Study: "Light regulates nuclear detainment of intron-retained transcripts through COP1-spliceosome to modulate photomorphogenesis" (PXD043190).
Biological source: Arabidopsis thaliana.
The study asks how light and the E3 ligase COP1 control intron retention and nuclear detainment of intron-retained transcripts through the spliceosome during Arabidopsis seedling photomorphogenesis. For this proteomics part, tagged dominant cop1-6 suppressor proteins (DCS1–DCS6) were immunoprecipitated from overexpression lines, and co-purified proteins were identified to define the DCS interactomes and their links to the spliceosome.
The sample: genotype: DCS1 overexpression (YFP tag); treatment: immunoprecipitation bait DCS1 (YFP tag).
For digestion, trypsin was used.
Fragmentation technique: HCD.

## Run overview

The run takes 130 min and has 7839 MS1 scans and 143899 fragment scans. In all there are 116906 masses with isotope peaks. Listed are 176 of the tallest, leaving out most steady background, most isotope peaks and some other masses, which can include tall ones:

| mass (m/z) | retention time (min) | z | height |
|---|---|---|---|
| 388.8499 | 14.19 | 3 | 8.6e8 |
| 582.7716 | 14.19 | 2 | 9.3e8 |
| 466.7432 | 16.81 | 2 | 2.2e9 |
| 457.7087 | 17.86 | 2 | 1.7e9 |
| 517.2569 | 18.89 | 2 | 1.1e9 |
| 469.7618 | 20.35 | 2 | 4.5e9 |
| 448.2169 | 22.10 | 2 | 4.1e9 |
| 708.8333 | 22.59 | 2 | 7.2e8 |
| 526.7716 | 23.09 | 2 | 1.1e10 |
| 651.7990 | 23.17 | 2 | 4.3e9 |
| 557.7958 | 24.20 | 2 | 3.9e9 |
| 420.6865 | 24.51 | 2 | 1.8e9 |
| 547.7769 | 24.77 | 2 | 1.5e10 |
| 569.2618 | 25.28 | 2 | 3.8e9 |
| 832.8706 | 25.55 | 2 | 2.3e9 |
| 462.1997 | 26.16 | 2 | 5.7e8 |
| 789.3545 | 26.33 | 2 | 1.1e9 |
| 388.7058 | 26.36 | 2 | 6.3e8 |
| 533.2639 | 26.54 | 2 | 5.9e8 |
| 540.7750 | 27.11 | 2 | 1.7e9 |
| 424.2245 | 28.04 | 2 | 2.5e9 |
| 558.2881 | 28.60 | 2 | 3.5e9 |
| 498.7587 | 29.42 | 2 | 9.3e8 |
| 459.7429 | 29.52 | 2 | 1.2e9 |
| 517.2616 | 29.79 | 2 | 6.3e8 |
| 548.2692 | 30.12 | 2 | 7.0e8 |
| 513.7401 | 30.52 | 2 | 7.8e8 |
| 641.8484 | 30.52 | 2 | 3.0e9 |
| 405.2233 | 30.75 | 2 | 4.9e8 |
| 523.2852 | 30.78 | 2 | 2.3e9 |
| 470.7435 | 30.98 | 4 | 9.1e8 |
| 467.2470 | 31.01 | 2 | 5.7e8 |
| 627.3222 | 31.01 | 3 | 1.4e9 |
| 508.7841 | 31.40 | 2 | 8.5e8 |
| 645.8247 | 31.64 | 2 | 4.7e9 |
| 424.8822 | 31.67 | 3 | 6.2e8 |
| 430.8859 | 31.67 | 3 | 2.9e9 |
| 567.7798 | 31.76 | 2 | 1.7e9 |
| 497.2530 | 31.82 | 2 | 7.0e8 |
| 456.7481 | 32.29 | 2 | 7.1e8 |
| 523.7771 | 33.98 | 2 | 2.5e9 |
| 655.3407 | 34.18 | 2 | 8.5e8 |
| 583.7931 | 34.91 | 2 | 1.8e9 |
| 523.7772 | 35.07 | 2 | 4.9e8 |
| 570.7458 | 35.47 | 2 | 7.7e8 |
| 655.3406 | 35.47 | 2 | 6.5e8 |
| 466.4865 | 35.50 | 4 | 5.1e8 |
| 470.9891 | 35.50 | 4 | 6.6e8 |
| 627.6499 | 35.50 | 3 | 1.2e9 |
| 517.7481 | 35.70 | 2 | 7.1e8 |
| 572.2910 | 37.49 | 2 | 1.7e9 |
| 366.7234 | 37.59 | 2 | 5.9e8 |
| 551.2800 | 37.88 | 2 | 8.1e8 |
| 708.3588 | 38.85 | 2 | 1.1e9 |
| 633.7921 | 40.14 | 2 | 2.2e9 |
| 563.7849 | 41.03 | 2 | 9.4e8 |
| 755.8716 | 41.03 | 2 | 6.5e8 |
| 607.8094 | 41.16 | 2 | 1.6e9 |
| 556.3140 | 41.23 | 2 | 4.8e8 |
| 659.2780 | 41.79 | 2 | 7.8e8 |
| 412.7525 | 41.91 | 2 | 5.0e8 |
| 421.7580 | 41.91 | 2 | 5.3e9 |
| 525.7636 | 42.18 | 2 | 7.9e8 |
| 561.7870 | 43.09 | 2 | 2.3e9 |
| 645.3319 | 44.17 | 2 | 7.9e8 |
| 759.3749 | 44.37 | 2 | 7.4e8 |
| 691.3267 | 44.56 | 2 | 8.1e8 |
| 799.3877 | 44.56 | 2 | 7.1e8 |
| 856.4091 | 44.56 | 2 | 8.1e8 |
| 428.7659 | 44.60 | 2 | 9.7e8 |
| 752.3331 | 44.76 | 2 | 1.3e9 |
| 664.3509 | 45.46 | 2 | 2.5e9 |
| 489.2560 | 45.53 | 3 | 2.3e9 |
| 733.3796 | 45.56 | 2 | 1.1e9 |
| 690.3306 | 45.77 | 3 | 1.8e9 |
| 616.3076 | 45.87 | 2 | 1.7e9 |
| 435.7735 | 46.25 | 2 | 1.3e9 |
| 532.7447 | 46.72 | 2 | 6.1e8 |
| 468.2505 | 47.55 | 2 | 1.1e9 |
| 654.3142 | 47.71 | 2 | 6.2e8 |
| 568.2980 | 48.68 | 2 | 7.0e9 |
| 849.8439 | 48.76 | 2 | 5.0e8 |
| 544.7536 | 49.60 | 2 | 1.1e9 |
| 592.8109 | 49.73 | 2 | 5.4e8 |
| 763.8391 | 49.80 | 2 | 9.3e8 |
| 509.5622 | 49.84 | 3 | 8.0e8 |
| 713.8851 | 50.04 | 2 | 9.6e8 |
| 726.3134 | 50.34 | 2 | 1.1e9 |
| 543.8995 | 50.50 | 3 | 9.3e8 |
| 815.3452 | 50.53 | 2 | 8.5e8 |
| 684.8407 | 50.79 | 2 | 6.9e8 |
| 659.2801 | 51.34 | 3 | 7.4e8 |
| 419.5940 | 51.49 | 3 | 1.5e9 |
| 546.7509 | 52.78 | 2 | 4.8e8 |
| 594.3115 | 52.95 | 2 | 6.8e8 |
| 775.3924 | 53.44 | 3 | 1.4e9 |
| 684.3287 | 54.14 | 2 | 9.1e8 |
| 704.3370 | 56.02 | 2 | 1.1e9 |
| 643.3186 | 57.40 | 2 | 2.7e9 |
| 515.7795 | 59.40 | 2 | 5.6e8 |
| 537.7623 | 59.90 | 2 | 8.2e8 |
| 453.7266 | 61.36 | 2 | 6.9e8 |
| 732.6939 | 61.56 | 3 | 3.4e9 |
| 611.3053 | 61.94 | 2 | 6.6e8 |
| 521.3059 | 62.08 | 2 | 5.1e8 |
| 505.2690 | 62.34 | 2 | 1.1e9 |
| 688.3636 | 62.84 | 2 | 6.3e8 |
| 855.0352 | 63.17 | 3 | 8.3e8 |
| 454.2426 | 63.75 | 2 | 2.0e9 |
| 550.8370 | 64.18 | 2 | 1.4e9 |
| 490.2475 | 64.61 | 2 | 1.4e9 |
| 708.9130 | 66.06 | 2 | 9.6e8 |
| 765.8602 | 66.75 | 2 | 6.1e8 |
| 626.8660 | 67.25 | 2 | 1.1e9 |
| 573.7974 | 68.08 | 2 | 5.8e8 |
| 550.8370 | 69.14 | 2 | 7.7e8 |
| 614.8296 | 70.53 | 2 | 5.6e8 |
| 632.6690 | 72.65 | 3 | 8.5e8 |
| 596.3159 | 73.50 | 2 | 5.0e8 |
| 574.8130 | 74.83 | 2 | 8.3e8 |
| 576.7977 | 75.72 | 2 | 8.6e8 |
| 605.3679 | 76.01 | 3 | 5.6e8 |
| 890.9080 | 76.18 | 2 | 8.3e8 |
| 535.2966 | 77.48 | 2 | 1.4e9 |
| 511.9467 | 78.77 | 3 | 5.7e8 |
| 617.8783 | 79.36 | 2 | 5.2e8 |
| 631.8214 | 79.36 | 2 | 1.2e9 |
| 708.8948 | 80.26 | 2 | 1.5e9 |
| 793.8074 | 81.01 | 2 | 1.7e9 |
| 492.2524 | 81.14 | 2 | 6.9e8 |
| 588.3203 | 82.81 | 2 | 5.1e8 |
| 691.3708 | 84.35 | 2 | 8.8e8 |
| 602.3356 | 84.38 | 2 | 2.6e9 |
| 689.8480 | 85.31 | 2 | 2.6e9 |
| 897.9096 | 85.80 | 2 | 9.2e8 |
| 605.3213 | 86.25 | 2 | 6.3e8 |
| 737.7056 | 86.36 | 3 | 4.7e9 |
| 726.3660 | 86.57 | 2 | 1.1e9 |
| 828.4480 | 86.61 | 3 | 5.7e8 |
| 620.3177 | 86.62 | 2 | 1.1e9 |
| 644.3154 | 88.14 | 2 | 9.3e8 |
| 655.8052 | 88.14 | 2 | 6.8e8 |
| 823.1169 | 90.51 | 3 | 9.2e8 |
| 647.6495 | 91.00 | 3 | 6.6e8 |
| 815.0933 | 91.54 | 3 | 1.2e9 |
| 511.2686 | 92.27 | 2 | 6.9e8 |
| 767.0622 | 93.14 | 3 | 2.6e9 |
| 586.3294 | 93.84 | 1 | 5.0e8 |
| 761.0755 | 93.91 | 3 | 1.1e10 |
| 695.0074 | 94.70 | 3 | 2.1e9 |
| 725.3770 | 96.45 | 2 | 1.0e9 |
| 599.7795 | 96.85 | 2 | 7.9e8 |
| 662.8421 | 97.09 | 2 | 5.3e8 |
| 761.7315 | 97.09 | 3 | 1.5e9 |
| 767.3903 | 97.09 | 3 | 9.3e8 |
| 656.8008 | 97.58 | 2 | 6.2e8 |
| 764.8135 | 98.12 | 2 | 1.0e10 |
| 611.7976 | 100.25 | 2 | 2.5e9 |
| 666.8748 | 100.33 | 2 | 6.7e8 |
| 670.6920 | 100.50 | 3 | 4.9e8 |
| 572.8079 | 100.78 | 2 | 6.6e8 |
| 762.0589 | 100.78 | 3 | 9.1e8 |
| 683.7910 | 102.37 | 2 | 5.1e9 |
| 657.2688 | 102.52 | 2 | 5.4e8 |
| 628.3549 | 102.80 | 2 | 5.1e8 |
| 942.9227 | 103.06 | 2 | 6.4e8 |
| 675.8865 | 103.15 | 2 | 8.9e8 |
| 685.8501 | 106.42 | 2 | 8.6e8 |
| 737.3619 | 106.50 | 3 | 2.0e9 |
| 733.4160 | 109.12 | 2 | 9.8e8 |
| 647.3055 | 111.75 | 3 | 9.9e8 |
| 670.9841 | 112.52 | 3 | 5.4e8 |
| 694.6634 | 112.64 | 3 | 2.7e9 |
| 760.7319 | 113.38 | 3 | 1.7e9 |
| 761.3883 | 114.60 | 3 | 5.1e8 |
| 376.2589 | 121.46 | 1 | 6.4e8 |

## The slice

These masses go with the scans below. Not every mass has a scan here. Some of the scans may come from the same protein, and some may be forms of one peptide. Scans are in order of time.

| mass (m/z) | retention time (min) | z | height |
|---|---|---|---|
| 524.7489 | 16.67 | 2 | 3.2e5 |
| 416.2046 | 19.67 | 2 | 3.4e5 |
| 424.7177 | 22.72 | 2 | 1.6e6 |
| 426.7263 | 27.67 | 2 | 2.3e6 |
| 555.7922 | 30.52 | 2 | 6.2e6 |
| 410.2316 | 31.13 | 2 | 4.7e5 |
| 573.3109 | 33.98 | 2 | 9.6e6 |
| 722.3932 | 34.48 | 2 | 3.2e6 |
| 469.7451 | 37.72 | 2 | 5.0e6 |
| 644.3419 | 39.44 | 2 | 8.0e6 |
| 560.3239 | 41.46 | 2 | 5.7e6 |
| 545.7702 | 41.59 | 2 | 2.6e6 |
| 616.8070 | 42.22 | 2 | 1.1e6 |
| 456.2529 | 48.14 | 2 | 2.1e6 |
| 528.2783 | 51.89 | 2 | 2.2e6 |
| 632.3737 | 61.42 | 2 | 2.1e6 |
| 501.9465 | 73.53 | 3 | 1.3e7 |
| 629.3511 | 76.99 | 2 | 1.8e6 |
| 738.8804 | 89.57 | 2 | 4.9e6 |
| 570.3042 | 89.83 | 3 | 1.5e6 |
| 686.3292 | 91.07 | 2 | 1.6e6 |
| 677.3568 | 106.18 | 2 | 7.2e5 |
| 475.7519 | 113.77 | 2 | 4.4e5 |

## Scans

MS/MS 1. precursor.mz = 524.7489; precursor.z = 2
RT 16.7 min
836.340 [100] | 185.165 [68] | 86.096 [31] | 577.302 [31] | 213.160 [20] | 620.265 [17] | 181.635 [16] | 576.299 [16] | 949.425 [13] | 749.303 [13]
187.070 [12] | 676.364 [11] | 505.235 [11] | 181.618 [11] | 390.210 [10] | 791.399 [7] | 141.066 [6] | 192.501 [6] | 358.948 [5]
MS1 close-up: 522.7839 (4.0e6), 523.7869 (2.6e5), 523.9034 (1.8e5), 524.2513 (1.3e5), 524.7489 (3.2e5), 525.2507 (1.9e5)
Labelled peaks:
  390.210 y3 +NTR
  505.235 y4 +D
  620.265 y5 +D
  749.303 y6 +E
  836.340 y7 +S
  949.425 y8 +L
  213.160 b2 +VL
  185.165 a2
  86.096 imm(L/I)
First choice: VLSEDDNTR
How sure: high, 99%
Other candidates: nothing close
Source protein: E3 ubiquitin-protein ligase UPL2 (UPL2, Q8H0T4) (or a close relative)

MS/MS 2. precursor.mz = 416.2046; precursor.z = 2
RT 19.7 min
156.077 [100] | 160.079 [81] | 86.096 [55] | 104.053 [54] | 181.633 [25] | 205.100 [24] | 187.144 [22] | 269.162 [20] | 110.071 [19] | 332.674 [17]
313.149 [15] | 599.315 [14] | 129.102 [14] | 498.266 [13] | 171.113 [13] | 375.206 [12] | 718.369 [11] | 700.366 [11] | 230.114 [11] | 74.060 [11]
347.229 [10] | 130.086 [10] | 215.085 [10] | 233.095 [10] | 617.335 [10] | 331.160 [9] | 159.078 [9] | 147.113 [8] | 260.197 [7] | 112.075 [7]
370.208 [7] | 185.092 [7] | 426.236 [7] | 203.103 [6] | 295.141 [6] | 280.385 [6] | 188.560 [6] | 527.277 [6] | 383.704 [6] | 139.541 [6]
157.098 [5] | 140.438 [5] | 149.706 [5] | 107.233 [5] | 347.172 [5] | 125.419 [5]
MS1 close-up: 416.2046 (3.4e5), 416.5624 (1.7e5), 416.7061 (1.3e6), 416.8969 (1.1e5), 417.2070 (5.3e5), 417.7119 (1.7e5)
Labelled peaks:
  156.077 y1 +H
  269.162 y2 +I
  370.208 y3 +T
  498.266 y5 +GA
  599.315 y6 +T
  700.366 y7 +T
  233.095 b2 +MT
  215.085 b2-H2O
  205.100 a2
  159.078 int TG
  185.092 int TT-H2O
  203.103 int TT
  230.114 int TGA
  331.160 int TTGA
  74.060 imm(T)
  86.096 imm(L/I)
  104.053 imm(M)
  110.071 imm(H)
First choice: MTTGATIH
How sure: high, 99%
Other candidates: nothing close
Source protein: Protein LUTEIN DEFICIENT 5, chloroplastic (CYP97A3, Q93VK5) (or a close relative)

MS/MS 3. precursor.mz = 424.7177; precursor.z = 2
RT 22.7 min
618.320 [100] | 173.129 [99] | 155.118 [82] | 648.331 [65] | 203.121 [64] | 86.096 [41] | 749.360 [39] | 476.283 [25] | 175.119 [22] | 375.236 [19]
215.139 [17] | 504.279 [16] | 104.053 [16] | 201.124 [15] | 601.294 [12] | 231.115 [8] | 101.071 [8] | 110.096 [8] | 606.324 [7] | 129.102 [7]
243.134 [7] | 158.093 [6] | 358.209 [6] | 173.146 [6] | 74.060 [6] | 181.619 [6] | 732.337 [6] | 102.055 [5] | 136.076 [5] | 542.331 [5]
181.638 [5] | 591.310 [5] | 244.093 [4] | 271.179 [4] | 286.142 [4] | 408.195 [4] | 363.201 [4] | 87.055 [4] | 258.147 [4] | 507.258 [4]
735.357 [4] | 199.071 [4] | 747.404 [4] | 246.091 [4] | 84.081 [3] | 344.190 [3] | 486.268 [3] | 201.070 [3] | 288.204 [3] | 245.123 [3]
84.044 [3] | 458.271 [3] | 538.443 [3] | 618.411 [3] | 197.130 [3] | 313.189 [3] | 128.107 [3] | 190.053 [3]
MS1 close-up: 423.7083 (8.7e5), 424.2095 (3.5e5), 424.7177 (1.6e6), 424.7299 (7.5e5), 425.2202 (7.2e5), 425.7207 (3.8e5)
Labelled peaks:
  175.119 y1 +R
  288.204 y2 +L
  375.236 y3 +S
  504.279 y4 +E
  618.320 y5 +N
  749.360 y6 +M
  231.115 b2 +VM
  158.093 y1-NH3
  271.179 y2-NH3
  358.209 y3-NH3
  486.268 y4-H2O
  601.294 y5-NH3
  732.337 y6-NH3
  203.121 a2
  173.129 int SL-CO
  201.124 int SL
  244.093 int NE
  246.091 int MN
  84.044 imm(E-H2O)
  86.096 imm(L/I)
  87.055 imm(N)
  102.055 imm(E)
  104.053 imm(M)
First choice: VMNESLR
How sure: high, 99%
Other candidates: nothing close
Source protein: Protein LUTEIN DEFICIENT 5, chloroplastic (CYP97A3, Q93VK5)

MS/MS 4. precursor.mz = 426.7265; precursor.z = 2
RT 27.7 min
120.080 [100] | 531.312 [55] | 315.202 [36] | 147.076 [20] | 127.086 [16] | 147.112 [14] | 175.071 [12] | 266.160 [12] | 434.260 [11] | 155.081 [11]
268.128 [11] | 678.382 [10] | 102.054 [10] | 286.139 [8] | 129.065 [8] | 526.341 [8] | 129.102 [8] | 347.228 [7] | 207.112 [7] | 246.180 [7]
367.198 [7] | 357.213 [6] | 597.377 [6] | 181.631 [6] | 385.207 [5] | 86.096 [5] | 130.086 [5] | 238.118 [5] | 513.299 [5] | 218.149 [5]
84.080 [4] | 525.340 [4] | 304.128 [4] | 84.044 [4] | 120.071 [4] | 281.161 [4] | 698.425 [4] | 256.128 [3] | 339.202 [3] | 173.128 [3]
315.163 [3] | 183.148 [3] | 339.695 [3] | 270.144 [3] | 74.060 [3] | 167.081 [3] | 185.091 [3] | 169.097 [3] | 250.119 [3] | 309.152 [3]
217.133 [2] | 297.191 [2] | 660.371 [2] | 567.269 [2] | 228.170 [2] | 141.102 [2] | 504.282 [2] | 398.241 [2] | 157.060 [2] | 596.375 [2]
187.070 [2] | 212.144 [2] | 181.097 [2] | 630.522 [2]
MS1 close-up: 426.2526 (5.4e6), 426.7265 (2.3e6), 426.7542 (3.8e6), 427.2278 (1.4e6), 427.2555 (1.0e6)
Labelled peaks:
  147.112 y1 +K
  246.180 y2 +V
  347.228 y3 +T
  434.260 y4 +S
  531.312 y5 +P
  266.160 y5^2
  678.382 y6 +F
  339.695 y6^2
  175.071 b2 +SS
  129.102 y1-H2O
  130.086 y1-NH3
  228.170 y2-H2O
  513.299 y5-H2O
  660.371 y6-H2O
  157.060 b2-H2O
  304.128 b3-H2O
  147.076 a2
  167.081 int PS-H2O
  185.091 int PS
  268.128 int PST-H2O
  286.139 int PST
  385.207 int PSTV
  74.060 imm(T)
  84.080 imm(K-NH3)
  120.080 imm(F)
First choice: SSFPSTVK
How sure: high, 99%
Other candidates: nothing close
Source protein: Protein LUTEIN DEFICIENT 5, chloroplastic (CYP97A3, Q93VK5)

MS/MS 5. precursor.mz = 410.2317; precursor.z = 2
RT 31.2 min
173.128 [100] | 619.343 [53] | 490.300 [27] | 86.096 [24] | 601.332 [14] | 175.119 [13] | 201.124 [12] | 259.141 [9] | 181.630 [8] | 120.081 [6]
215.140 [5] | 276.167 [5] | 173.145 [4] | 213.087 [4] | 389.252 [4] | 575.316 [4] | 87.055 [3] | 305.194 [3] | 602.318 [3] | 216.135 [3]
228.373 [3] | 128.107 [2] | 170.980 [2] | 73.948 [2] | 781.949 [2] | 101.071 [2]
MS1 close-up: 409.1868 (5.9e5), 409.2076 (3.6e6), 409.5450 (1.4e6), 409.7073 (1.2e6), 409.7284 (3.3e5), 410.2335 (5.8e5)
Labelled peaks:
  175.119 y1 +R
  276.167 y2 +T
  389.252 y3 +L
  490.300 y4 +T
  619.343 y5 +E
  201.124 b2 +SL
  259.141 y2-NH3
  601.332 y5-H2O
  602.318 y5-NH3
  173.128 a2
  215.140 int TL
  86.096 imm(L/I)
First choice: SLETLTR
How sure: high, 98%
Other candidates: nothing close
Source protein: E3 ubiquitin-protein ligase UPL2 (UPL2, Q8H0T4) (or a close relative)

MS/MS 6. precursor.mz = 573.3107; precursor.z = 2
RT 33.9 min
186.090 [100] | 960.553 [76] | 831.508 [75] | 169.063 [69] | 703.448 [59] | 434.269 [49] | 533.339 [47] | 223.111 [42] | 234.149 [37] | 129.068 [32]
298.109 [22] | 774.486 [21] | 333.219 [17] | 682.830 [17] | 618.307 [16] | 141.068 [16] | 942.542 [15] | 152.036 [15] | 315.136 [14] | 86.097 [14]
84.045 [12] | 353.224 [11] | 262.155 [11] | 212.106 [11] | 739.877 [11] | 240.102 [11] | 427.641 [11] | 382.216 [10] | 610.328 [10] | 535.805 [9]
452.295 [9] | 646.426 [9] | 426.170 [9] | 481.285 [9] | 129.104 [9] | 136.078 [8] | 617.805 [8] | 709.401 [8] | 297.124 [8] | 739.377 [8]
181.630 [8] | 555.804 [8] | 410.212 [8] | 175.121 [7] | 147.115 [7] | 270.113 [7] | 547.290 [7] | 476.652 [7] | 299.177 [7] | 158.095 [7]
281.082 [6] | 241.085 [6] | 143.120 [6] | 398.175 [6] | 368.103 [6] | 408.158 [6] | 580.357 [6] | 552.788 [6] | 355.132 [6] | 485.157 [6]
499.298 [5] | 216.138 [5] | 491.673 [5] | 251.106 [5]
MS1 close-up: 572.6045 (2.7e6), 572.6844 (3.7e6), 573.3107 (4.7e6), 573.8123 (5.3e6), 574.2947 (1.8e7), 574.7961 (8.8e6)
Labelled peaks:
  147.115 y1 +K
  234.149 y2 +S
  333.219 y3 +V
  434.269 y4 +T
  533.339 y5 +V
  646.426 y6 +I
  703.448 y7 +G
  774.486 y8 +A
  831.508 y9 +G
  960.553 y10 +E
  186.090 b2 +GQ
  315.136 b3 +E
  129.104 y1-H2O
  216.138 y2-H2O
  942.542 y10-H2O
  535.805 y11-H2O^2
  169.063 b2-NH3
  297.124 b3-H2O
  298.109 b3-NH3
  355.132 b4-NH3
  426.170 b5-NH3
  158.095 a2
  129.068 int GA
  299.177 int GAGI
  84.045 imm(E-H2O)
  86.097 imm(L/I)
First choice: GQEGAGIVTVSK
How sure: high, 99%
Other candidates: nothing close
Source protein: Amidophosphoribosyltransferase 2, chloroplastic (ASE2, Q9STG9)

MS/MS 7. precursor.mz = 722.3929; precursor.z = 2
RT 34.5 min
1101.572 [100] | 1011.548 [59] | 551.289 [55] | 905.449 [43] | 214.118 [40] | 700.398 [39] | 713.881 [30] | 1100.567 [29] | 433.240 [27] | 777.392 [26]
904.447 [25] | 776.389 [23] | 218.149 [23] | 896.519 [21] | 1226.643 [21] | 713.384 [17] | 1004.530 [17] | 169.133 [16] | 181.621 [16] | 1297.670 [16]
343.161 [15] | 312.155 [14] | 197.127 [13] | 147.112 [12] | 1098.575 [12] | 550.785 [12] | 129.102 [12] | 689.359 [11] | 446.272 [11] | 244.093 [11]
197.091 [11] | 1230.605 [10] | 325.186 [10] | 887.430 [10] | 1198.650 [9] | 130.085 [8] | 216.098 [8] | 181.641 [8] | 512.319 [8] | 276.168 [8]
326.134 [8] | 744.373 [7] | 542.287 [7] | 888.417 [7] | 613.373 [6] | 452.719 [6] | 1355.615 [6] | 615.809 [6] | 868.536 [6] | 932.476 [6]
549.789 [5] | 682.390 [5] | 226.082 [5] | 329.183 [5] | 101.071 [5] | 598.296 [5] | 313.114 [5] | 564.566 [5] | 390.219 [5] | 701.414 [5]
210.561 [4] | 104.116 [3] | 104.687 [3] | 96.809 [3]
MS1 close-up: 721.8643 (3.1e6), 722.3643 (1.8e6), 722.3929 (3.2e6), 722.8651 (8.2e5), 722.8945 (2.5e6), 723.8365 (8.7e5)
Labelled peaks:
  147.112 y1 +K
  218.149 y2 +A
  433.240 y4 +SQ
  932.476 y9
  512.319 b4
  613.373 b5 +T
  700.398 b6 +S
  896.519 b8 +PV
  1011.548 b9 +D
  1098.575 b10 +S
  549.789 b10^2
  1226.643 b11 +Q
  1297.670 b12 +A
  129.102 y1-H2O
  130.085 y1-NH3
  329.183 y3-NH3
  682.390 b6-H2O
  390.219 b7-H2O^2
  713.384 precursor-H2O^2
  713.881 precursor-NH3^2
  312.155 int PVD
  101.071 imm(Q)
First choice: RLLETSPVDSQAK
How sure: high, 99%
Other candidates: nothing close
Source protein: Coatomer subunit alpha-1 (At1g62020, Q94A40)
Probably co-isolated: VNEPVQSNEGLTR (2+, m/z 721.86): b2 214.118, y2 276.168, b3 343.161, y4 446.272, y6 689.359, y7 776.389, y8 904.447, y10 1100.567

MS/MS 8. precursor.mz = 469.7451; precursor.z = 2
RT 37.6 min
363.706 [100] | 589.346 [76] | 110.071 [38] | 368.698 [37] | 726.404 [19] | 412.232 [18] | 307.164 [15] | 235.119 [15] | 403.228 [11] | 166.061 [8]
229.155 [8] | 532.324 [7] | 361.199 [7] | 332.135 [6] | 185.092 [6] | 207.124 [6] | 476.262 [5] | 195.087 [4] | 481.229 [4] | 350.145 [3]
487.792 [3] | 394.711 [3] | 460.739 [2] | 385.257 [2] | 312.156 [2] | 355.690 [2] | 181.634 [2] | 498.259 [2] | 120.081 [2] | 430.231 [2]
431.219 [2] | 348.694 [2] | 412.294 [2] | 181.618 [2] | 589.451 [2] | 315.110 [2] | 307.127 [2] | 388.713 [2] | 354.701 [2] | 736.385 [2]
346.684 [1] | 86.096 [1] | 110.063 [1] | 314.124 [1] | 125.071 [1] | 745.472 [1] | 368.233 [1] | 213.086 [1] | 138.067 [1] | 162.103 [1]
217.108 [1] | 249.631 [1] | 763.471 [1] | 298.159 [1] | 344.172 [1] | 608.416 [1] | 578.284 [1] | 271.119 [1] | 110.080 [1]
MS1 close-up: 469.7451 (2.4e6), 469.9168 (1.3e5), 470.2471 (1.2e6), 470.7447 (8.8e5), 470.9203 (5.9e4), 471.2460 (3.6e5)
Labelled peaks:
  229.155 y2 +PL
  385.257 y3 +R
  532.324 y4 +F
  589.346 y5 +G
  726.404 y6 +H
  363.706 y6^2
  412.232 y7^2 +P
  213.086 b2 +DP
  350.145 b3 +H
  368.233 y3-NH3
  332.135 b3-H2O
  185.092 a2
  460.739 precursor-H2O^2
  195.087 int HG
  207.124 int PH-CO
  235.119 int PH
  361.199 int GFR
  498.259 int HGFR
  86.096 imm(L/I)
  110.071 imm(H)
  120.081 imm(F)
First choice: DPHGFRPL
How sure: high, 99%
Other candidates: nothing close
Source protein: Amidophosphoribosyltransferase 2, chloroplastic (ASE2, Q9STG9)

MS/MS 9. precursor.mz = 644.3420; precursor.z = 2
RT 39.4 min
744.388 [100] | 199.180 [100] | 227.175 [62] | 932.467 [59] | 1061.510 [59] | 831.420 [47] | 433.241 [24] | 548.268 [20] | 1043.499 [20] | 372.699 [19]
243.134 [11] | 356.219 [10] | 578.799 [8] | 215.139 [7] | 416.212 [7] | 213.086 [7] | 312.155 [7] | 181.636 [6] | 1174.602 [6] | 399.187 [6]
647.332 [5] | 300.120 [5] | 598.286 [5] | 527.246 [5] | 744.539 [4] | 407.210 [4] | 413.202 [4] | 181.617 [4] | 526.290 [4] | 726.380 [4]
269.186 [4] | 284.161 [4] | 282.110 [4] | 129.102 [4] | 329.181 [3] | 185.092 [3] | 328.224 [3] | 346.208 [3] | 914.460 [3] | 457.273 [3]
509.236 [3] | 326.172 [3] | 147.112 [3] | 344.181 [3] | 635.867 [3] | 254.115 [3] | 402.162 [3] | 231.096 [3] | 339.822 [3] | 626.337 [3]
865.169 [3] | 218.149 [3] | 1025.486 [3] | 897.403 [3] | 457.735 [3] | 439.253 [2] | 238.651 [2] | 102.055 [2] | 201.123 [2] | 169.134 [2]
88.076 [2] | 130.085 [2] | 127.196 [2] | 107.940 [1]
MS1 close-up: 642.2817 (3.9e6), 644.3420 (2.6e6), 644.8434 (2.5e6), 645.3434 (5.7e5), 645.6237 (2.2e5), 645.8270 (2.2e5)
Compared with scan 7, this peptide measures about 156.10 Da lighter. Recurring here: that scan's y1, y2, y4 and y9. Moved by the same mass: that scan's b4 to 356.219 (b3 here).
Labelled peaks:
  147.112 y1 +K
  218.149 y2 +A
  346.208 y3 +Q
  433.241 y4 +S
  548.268 y5 +D
  647.332 y6 +V
  744.388 y7 +P
  372.699 y7^2
  831.420 y8 +S
  416.212 y8^2
  932.467 y9 +T
  1061.510 y10 +E
  1174.602 y11 +L
  227.175 b2 +LL
  356.219 b3 +E
  129.102 y1-H2O
  130.085 y1-NH3
  201.123 y2-NH3
  329.181 y3-NH3
  726.380 y7-H2O
  407.210 y8-H2O^2
  914.460 y9-H2O
  457.735 y9-H2O^2
  1043.499 y10-H2O
  578.799 y11-H2O^2
  439.253 b4-H2O
  526.290 b5-H2O
  199.180 a2
  328.224 a3
  185.092 int SP
  213.086 int ET-H2O
  215.139 int LE-CO
  231.096 int ET
  243.134 int LE
  284.161 int SPV
  312.155 int PVD
  326.172 int LET-H2O
  344.181 int LET
  399.187 int SPVD
  402.162 int DSQA
  527.246 int PVDSQ
  598.286 int PVDSQA
  102.055 imm(E)
First choice: LLETSPVDSQAK
How sure: high, 99%
Other candidates: nothing close
Source protein: Coatomer subunit alpha-1 (At1g62020, Q94A40)

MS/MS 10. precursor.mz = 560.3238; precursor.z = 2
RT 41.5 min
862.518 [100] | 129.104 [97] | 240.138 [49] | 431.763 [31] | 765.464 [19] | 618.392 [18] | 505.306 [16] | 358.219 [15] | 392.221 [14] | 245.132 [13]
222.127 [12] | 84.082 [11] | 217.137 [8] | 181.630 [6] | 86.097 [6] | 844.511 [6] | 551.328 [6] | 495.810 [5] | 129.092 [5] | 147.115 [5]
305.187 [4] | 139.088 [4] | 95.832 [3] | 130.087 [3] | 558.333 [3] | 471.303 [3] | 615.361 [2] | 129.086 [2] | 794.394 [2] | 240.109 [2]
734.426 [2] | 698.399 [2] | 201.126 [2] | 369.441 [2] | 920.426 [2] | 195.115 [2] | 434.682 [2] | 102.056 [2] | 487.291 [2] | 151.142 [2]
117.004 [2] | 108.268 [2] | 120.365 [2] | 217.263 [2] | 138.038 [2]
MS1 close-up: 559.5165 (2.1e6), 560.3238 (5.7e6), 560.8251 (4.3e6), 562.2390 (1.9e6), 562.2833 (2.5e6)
Labelled peaks:
  147.115 y1 +K
  305.187 y3 +GT
  392.221 y4 +S
  505.306 y5 +L
  618.392 y6 +L
  765.464 y7 +F
  862.518 y8 +P
  431.763 y8^2
  495.810 y9^2 +K
  615.361 b5
  129.104 y1-H2O
  130.087 y1-NH3
  487.291 y5-H2O
  844.511 y8-H2O
  240.138 b2-H2O
  102.056 a1
  551.328 precursor-H2O^2
  201.126 int LS
  217.137 int PF-CO
  245.132 int PF
  358.219 int PFL
  471.303 int PFLL
  84.082 imm(K-NH3)
  86.097 imm(L/I)
First choice: EKPFLLSGTK
How sure: high, 99%
Other candidates: nothing close
Source protein: Calcium-transporting ATPase 4, plasma membrane-type (ACA4, O22218) (or a close relative)

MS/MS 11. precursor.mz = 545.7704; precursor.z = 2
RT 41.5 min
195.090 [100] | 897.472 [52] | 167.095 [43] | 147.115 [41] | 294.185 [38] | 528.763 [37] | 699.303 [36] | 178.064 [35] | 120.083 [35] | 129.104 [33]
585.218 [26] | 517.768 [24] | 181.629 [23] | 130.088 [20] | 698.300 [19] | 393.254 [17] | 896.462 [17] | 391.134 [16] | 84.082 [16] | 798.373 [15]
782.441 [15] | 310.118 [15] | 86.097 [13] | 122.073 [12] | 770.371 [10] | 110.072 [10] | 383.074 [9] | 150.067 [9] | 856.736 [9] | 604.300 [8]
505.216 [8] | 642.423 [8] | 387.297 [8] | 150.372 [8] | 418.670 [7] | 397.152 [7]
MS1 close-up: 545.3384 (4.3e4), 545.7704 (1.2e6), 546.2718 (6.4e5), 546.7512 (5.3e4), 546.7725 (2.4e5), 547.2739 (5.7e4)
Labelled peaks:
  147.115 y1 +K
  294.185 y2 +F
  393.254 y3 +V
  896.462 y8
  195.090 b2 +GH
  310.118 b3 +D
  397.152 b4 +S
  585.218 b6 +GM
  698.300 b7 +I
  129.104 y1-H2O
  130.088 y1-NH3
  167.095 a2
  391.134 int DSGM
  84.082 imm(K-NH3)
  86.097 imm(L/I)
  110.072 imm(H)
  120.083 imm(F)
First choice: GHDSGMIVFK
How sure: high, 99%
Other candidates: nothing close
Source protein: Coatomer subunit alpha-1 (At1g62020, Q94A40)

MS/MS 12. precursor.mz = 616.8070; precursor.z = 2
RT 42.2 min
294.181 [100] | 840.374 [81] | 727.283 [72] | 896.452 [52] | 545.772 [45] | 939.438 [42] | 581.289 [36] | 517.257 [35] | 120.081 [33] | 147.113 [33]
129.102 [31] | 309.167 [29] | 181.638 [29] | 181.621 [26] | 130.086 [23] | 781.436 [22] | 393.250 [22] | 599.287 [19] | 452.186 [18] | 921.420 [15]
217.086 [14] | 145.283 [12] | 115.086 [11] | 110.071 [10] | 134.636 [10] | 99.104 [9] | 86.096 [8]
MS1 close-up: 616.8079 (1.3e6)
Compared with scan 11, this peptide measures about 142.07 Da heavier. Recurring here: scan 11's y1, y2, y3 and y8. Moved by the same mass: that scan's b3 to 452.186 (b5 here), b6 to 727.283 (b8 here), b7 to 840.374 (b9 here).
Labelled peaks:
  147.113 y1 +K
  294.181 y2 +F
  393.250 y3 +V
  781.436 y7
  896.452 y8 +D
  517.257 y9^2 +H
  545.772 y10^2 +G
  581.289 y11^2 +A
  452.186 b5
  727.283 b8 +SGM
  840.374 b9 +I
  939.438 b10 +V
  129.102 y1-H2O
  130.086 y1-NH3
  921.420 b10-H2O
  115.086 a2
  86.096 imm(L/I)
  110.071 imm(H)
  120.081 imm(F)
First choice: AAGHDSGMIVFK
How sure: high, 99%
Other candidates: nothing close
Source protein: Coatomer subunit alpha-1 (At1g62020, Q94A40)

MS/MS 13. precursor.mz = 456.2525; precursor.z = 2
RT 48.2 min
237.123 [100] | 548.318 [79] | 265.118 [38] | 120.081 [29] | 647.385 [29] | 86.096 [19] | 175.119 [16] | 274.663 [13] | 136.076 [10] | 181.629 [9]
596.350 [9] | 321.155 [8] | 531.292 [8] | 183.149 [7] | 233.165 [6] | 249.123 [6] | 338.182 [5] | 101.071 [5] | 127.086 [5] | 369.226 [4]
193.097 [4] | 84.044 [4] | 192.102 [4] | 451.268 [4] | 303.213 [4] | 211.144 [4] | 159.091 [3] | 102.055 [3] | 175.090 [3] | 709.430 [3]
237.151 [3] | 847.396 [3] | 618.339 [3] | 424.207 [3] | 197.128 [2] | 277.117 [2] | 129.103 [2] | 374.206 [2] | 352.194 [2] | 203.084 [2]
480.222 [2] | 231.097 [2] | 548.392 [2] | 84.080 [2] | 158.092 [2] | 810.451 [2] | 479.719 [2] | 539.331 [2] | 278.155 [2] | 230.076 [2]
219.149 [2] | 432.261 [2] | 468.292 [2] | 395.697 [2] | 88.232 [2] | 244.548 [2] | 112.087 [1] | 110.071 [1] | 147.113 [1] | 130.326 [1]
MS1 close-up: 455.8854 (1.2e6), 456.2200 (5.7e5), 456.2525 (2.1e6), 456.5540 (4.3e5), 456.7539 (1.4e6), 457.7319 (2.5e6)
Labelled peaks:
  175.119 y1 +R
  338.182 y2 +Y
  451.268 y3 +I
  548.318 y4 +P
  274.663 y4^2
  647.385 y5 +V
  810.451 y6 +Y
  265.118 b2 +TY
  158.092 y1-NH3
  321.155 y2-NH3
  531.292 y4-NH3
  237.123 a2
  183.149 int PI-CO
  197.128 int VP
  211.144 int PI
  374.206 int PIY
  86.096 imm(L/I)
  112.087 imm(R-NH3)
  136.076 imm(Y)
First choice: TYVPIYR
How sure: high, 99%
Other candidates: nothing close
Source protein: Coatomer subunit alpha-1 (At1g62020, Q94A40)

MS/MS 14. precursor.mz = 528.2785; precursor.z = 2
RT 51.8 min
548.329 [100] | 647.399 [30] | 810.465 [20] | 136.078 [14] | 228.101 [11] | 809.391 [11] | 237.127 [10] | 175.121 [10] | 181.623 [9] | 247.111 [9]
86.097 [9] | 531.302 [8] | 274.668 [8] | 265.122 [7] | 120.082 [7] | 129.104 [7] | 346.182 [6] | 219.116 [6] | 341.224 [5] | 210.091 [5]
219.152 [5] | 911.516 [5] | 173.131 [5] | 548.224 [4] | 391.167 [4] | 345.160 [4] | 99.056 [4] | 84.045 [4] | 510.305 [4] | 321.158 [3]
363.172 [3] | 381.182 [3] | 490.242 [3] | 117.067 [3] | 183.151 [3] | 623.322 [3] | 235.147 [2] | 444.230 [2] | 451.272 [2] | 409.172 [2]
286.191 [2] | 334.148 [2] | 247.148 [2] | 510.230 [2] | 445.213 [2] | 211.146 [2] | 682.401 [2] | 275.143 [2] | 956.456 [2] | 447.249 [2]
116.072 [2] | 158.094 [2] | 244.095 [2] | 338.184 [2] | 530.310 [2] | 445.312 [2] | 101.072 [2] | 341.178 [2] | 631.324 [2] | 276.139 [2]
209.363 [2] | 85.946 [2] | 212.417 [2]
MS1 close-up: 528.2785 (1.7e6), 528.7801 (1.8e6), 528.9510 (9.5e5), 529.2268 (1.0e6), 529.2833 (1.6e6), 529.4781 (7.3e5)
Relative to scan 13, the neutral mass is about 144.05 Da heavier. Recurring here: scan 13's y1, y2, y3, y4, y4^2, y5 and y6.
Labelled peaks:
  175.121 y1 +R
  338.184 y2 +Y
  451.272 y3 +I
  548.329 y4 +P
  274.668 y4^2
  647.399 y5 +V
  810.465 y6 +Y
  911.516 y7 +T
  158.094 y1-NH3
  321.158 y2-NH3
  531.302 y4-NH3
  447.249 y7-H2O^2
  228.101 b3-H2O
  391.167 b4-H2O
  490.242 b5-H2O
  117.067 a2
  183.151 int PI-CO
  211.146 int PI
  237.127 int TY-CO
  247.111 int TY-H2O
  265.122 int TY
  86.097 imm(L/I)
  136.078 imm(Y)
First choice: GSTYVPIYR
How sure: high, 99%
Other candidates: nothing close
Source protein: Coatomer subunit alpha-1 (At1g62020, Q94A40)

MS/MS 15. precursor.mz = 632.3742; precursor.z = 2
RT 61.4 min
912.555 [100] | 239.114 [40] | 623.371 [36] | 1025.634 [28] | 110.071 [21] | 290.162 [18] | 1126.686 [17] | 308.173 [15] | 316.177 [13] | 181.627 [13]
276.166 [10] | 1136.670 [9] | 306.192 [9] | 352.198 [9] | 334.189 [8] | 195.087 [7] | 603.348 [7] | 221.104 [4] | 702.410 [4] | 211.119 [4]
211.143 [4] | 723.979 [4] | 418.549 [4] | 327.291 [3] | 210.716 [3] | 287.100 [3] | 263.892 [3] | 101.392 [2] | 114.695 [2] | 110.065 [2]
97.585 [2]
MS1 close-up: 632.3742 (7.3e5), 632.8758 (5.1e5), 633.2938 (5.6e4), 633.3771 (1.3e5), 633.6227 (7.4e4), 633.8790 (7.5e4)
Labelled peaks:
  276.166 y2 +TR
  603.348 y5 +VVE
  702.410 y6 +V
  912.555 y8 +PL
  1025.634 y9 +I
  1126.686 y10 +T
  239.114 b2 +HT
  352.198 b3 +I
  221.104 b2-H2O
  334.189 b3-H2O
  211.119 a2
  623.371 precursor-H2O^2
  211.143 int IP
  110.071 imm(H)
First choice: HTIPLVVVETR
How sure: high, 99%
Other candidates: nothing close
Source protein: Coatomer subunit alpha-1 (At1g62020, Q94A40)

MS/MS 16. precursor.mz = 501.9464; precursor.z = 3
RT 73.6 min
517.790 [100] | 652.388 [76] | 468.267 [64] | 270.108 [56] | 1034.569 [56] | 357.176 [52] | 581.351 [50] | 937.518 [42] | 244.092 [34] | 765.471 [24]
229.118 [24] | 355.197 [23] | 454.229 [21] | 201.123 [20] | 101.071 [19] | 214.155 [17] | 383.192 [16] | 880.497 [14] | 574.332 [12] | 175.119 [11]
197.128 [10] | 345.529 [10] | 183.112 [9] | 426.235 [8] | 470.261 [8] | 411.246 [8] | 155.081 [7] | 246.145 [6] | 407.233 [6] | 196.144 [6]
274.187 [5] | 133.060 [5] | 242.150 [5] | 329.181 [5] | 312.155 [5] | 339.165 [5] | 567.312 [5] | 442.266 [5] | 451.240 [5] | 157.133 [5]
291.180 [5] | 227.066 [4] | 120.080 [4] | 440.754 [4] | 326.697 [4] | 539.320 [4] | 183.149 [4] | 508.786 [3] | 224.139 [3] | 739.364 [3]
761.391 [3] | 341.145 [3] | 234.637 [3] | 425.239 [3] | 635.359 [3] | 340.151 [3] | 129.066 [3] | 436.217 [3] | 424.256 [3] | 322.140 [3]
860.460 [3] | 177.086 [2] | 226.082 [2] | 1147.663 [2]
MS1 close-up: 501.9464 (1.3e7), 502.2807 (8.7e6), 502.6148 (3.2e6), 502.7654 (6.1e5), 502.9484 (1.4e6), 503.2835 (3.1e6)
Labelled peaks:
  175.119 y1 +R
  274.187 y2 +V
  411.246 y3 +H
  468.267 y4 +G
  234.637 y4^2
  581.351 y5 +I
  291.180 y5^2
  652.388 y6 +A
  326.697 y6^2
  765.471 y7 +I
  880.497 y8 +D
  440.754 y8^2
  937.518 y9 +G
  1034.569 y10 +P
  517.790 y10^2
  1147.663 y11 +L
  574.332 y11^2
  229.118 b2 +LD
  357.176 b3 +Q
  470.261 b4 +L
  567.312 b5 +P
  739.364 b7 +GD
  451.240 y4-NH3
  635.359 y6-NH3
  508.786 y10-H2O^2
  339.165 b3-H2O
  340.151 b3-NH3
  201.123 a2
  329.181 a3
  442.266 a4
  539.320 a5
  155.081 int PG
  214.155 int QL-CO
  242.150 int QL
  244.092 int DQ
  270.108 int PGD
  383.192 int LPGD
  454.229 int DQLP
  101.071 imm(Q)
First choice: LDQLPGDIAIGHVR
How sure: high, 99%
Other candidates: nothing close
Source protein: Amidophosphoribosyltransferase 2, chloroplastic (ASE2, Q9STG9)

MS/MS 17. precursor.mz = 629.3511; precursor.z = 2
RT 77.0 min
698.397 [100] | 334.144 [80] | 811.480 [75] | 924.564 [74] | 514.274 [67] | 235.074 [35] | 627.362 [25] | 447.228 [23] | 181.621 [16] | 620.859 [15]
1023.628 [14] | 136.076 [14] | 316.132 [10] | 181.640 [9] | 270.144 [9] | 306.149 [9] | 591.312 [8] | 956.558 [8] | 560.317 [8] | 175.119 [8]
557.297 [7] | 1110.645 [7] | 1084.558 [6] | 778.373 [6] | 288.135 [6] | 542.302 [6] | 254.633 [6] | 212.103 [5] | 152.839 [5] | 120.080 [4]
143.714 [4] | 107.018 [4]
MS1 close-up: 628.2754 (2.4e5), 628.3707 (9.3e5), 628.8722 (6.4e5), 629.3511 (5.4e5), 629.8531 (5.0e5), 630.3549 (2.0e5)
Labelled peaks:
  175.119 y1 +R
  514.274 y6
  627.362 y7 +L
  698.397 y8 +A
  811.480 y9 +I
  924.564 y10 +L
  1023.628 y11 +V
  235.074 b2 +M[Oxidation]S
  334.144 b3 +V
  447.228 b4 +L
  560.317 b5 +I
  270.144 b3-CH4SO
  316.132 b3-H2O
  542.302 b5-H2O
  306.149 a3
  212.103 int PGG
First choice: M[Oxidation]SVLIALPGGGAR
How sure: high, 99%
Other candidates: nothing close
Source protein: Calcium-transporting ATPase 4, plasma membrane-type (ACA4, O22218)

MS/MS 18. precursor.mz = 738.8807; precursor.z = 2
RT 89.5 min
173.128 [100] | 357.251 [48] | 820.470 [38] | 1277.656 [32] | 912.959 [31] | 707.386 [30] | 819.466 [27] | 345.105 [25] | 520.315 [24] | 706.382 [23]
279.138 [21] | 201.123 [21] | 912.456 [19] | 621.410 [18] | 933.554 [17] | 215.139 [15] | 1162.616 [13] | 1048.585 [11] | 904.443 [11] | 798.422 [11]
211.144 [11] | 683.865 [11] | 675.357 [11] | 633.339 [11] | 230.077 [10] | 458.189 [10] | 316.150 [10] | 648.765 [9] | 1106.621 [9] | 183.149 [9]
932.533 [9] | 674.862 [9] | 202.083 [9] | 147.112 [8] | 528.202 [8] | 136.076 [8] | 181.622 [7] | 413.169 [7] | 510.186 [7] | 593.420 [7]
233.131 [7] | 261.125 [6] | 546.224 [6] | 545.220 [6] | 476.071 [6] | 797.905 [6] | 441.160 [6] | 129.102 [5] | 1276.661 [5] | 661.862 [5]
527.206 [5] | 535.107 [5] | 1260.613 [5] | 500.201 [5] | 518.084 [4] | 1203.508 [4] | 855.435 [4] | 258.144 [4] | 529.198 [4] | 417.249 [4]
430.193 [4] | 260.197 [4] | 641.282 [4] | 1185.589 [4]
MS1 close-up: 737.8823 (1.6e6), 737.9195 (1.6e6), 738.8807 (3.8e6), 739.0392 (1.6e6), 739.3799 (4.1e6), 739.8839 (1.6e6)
Labelled peaks:
  147.112 y1 +K
  260.197 y2 +I
  357.251 y3 +P
  520.315 y4 +Y
  706.382 y6 +GE
  819.466 y7 +L
  932.533 y8 +I
  1276.661 y11 +DND
  201.123 b2 +SI
  316.150 b3 +D
  430.193 b4 +N
  545.220 b5 +D
  129.102 y1-H2O
  413.169 b4-NH3
  527.206 b5-H2O
  528.202 b5-NH3
  641.282 b6-NH3
  173.128 a2
  345.105 int DND
  458.189 int IDND
  136.076 imm(Y)
First choice: SIDNDILGEYPIK
How sure: high, 99%
Other candidates: nothing close
Source protein: Protein LUTEIN DEFICIENT 5, chloroplastic (CYP97A3, Q93VK5)

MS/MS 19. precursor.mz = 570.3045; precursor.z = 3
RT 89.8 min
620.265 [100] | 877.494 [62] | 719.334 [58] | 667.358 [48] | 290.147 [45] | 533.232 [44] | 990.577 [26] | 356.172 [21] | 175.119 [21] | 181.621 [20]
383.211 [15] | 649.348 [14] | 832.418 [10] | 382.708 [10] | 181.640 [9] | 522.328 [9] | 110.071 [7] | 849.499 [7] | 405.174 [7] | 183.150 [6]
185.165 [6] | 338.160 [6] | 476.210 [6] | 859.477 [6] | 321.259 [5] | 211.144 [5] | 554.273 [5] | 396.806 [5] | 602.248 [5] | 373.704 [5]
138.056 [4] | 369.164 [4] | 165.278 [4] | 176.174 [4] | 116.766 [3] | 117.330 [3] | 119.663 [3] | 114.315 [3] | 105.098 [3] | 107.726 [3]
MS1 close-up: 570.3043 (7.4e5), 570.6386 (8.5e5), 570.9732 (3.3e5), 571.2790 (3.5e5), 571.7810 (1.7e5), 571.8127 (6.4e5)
Labelled peaks:
  175.119 y1 +R
  290.147 y2 +D
  405.174 y3 +D
  476.210 y4 +A
  533.232 y5 +G
  620.265 y6 +S
  719.334 y7 +V
  832.418 y8 +I
  356.172 b3 +AFH
  554.273 b5 +PT
  667.358 b6 +L
  382.708 b7^2 +P
  877.494 b8 +L
  990.577 b9 +I
  602.248 y6-H2O
  338.160 b3-H2O
  649.348 b6-H2O
  373.704 b7-H2O^2
  859.477 b8-H2O
  849.499 a8
  183.150 int LP-CO
  211.144 int LP
  522.328 int PTLPL
  110.071 imm(H)
First choice: AFHPTLPLIVSGADDR
How sure: high, 99%
Other candidates: nothing close
Source protein: Coatomer subunit alpha-1 (At1g62020, Q94A40)

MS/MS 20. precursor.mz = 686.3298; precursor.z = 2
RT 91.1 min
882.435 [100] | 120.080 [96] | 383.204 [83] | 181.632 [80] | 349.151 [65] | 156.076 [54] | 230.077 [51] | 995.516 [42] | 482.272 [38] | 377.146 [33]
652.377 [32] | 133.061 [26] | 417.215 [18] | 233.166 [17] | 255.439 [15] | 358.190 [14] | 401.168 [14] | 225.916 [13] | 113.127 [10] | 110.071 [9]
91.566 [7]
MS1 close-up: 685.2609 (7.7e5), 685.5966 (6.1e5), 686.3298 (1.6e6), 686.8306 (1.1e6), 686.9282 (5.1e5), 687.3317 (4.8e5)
Labelled peaks:
  156.076 y1 +H
  383.204 y4 +GGI
  482.272 y5 +V
  652.377 y7 +GL
  882.435 y9 +DD
  995.516 y10 +I
  230.077 b3 +GGD
  377.146 b4 +F
  349.151 a4
  401.168 int IDDG
  110.071 imm(H)
  120.080 imm(F)
First choice: GGDFIDDGLVGGIH
How sure: high, 99%
Other candidates: nothing close
Source protein: Amidophosphoribosyltransferase 2, chloroplastic (ASE2, Q9STG9)

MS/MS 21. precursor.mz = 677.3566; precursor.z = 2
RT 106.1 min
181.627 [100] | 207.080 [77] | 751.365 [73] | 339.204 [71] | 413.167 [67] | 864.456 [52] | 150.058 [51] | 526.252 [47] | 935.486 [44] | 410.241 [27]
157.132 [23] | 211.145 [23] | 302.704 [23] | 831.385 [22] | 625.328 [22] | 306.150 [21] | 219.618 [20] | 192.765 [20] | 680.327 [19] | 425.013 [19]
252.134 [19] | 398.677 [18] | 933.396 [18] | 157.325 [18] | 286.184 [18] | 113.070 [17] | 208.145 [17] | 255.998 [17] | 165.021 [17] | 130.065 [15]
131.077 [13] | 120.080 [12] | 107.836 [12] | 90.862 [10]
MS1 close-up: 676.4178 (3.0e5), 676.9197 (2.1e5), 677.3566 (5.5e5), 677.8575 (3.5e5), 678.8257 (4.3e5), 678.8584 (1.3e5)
Labelled peaks:
  150.058 y1 +M
  207.080 y2 +G
  306.150 y3 +V
  831.385 y8
  864.456 b8
  935.486 b9 +A
  157.132 a2
  339.204 int PLQ
  413.167 int PDEA
  526.252 int PDEAI
  680.327 int PLQPDE
First choice: ALPLQPDEAIVGM
How sure: high, 99%
Other candidates: nothing close
Source protein: E3 ubiquitin-protein ligase UPL2 (UPL2, Q8H0T4)

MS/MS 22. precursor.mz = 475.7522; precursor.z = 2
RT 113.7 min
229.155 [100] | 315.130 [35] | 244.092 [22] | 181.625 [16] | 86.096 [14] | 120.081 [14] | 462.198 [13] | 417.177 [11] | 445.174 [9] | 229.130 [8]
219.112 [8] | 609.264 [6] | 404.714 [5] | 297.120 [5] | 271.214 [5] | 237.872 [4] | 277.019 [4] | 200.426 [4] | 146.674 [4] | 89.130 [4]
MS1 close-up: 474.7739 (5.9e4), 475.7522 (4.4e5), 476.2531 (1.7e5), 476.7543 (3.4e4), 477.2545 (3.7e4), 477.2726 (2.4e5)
Labelled peaks:
  229.155 y2 +PL
  244.092 b2 +NE
  315.130 b3 +A
  462.198 b4 +F
  609.264 b5 +F
  297.120 b3-H2O
  445.174 b4-NH3
  219.112 int AF
  86.096 imm(L/I)
  120.081 imm(F)
First choice: NEAFFIPL
How sure: high, 99%
Other candidates: nothing close
Source protein: Protein LUTEIN DEFICIENT 5, chloroplastic (CYP97A3, Q93VK5)

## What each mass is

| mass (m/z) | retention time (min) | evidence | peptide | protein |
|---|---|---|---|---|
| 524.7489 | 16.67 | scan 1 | VLSEDDNTR | UPL2 (or a close relative) |
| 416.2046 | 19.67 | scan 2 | MTTGATIH | CYP97A3 (or a close relative) |
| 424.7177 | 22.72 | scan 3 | VMNESLR | CYP97A3 |
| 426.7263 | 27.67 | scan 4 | SSFPSTVK | CYP97A3 |
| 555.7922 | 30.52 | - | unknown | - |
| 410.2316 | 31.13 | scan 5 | SLETLTR | UPL2 (or a close relative) |
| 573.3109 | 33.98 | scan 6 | GQEGAGIVTVSK | ASE2 |
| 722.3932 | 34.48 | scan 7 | RLLETSPVDSQAK | At1g62020 |
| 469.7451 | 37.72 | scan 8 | DPHGFRPL | ASE2 |
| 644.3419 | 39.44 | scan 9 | LLETSPVDSQAK | At1g62020 |
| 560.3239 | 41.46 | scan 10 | EKPFLLSGTK | ACA4 (or a close relative) |
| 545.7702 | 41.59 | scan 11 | GHDSGMIVFK | At1g62020 |
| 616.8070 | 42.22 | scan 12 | AAGHDSGMIVFK | At1g62020 |
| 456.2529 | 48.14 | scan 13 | TYVPIYR | At1g62020 |
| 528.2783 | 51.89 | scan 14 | GSTYVPIYR | At1g62020 |
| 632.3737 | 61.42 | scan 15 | HTIPLVVVETR | At1g62020 |
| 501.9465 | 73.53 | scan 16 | LDQLPGDIAIGHVR | ASE2 |
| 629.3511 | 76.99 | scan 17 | M[Oxidation]SVLIALPGGGAR | ACA4 |
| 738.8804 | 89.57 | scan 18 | SIDNDILGEYPIK | CYP97A3 |
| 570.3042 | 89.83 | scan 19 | AFHPTLPLIVSGADDR | At1g62020 |
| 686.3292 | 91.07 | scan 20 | GGDFIDDGLVGGIH | ASE2 |
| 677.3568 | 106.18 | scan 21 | ALPLQPDEAIVGM | UPL2 |
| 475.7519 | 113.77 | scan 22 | NEAFFIPL | CYP97A3 |

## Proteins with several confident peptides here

- Scans 1, 5 and 21: 3 peptides of E3 ubiquitin-protein ligase UPL2 (UPL2, Q8H0T4). These scans cover residues 1267-1279, 1433-1441 and 1993-1999 of its 3658 residues. 2 of the peptides could also come from a close relative.
- Scans 2, 3, 4, 18 and 22: 5 peptides of Protein LUTEIN DEFICIENT 5, chloroplastic (CYP97A3, Q93VK5). These scans cover residues 77-84, 125-132, 430-436, 448-460 and 550-557 of its 595 residues. 1 of the peptides could also come from a close relative.
- Scans 6, 8, 16 and 20: 4 peptides of Amidophosphoribosyltransferase 2, chloroplastic (ASE2, Q9STG9). These scans cover residues 113-124, 146-159, 259-266 and 540-553 of its 561 residues.
- Scans 7, 9, 11, 12, 13, 14, 15 and 19: 8 peptides of Coatomer subunit alpha-1 (At1g62020, Q94A40). These scans cover residues 211-226, 306-317, 1030-1040, 1119-1131 and 1162-1170 of its 1216 residues.
- Scans 10 and 17: 2 peptides of Calcium-transporting ATPase 4, plasma membrane-type (ACA4, O22218). These scans cover residues 296-305 and 559-571 of its 1030 residues. 1 of the peptides could also come from a close relative.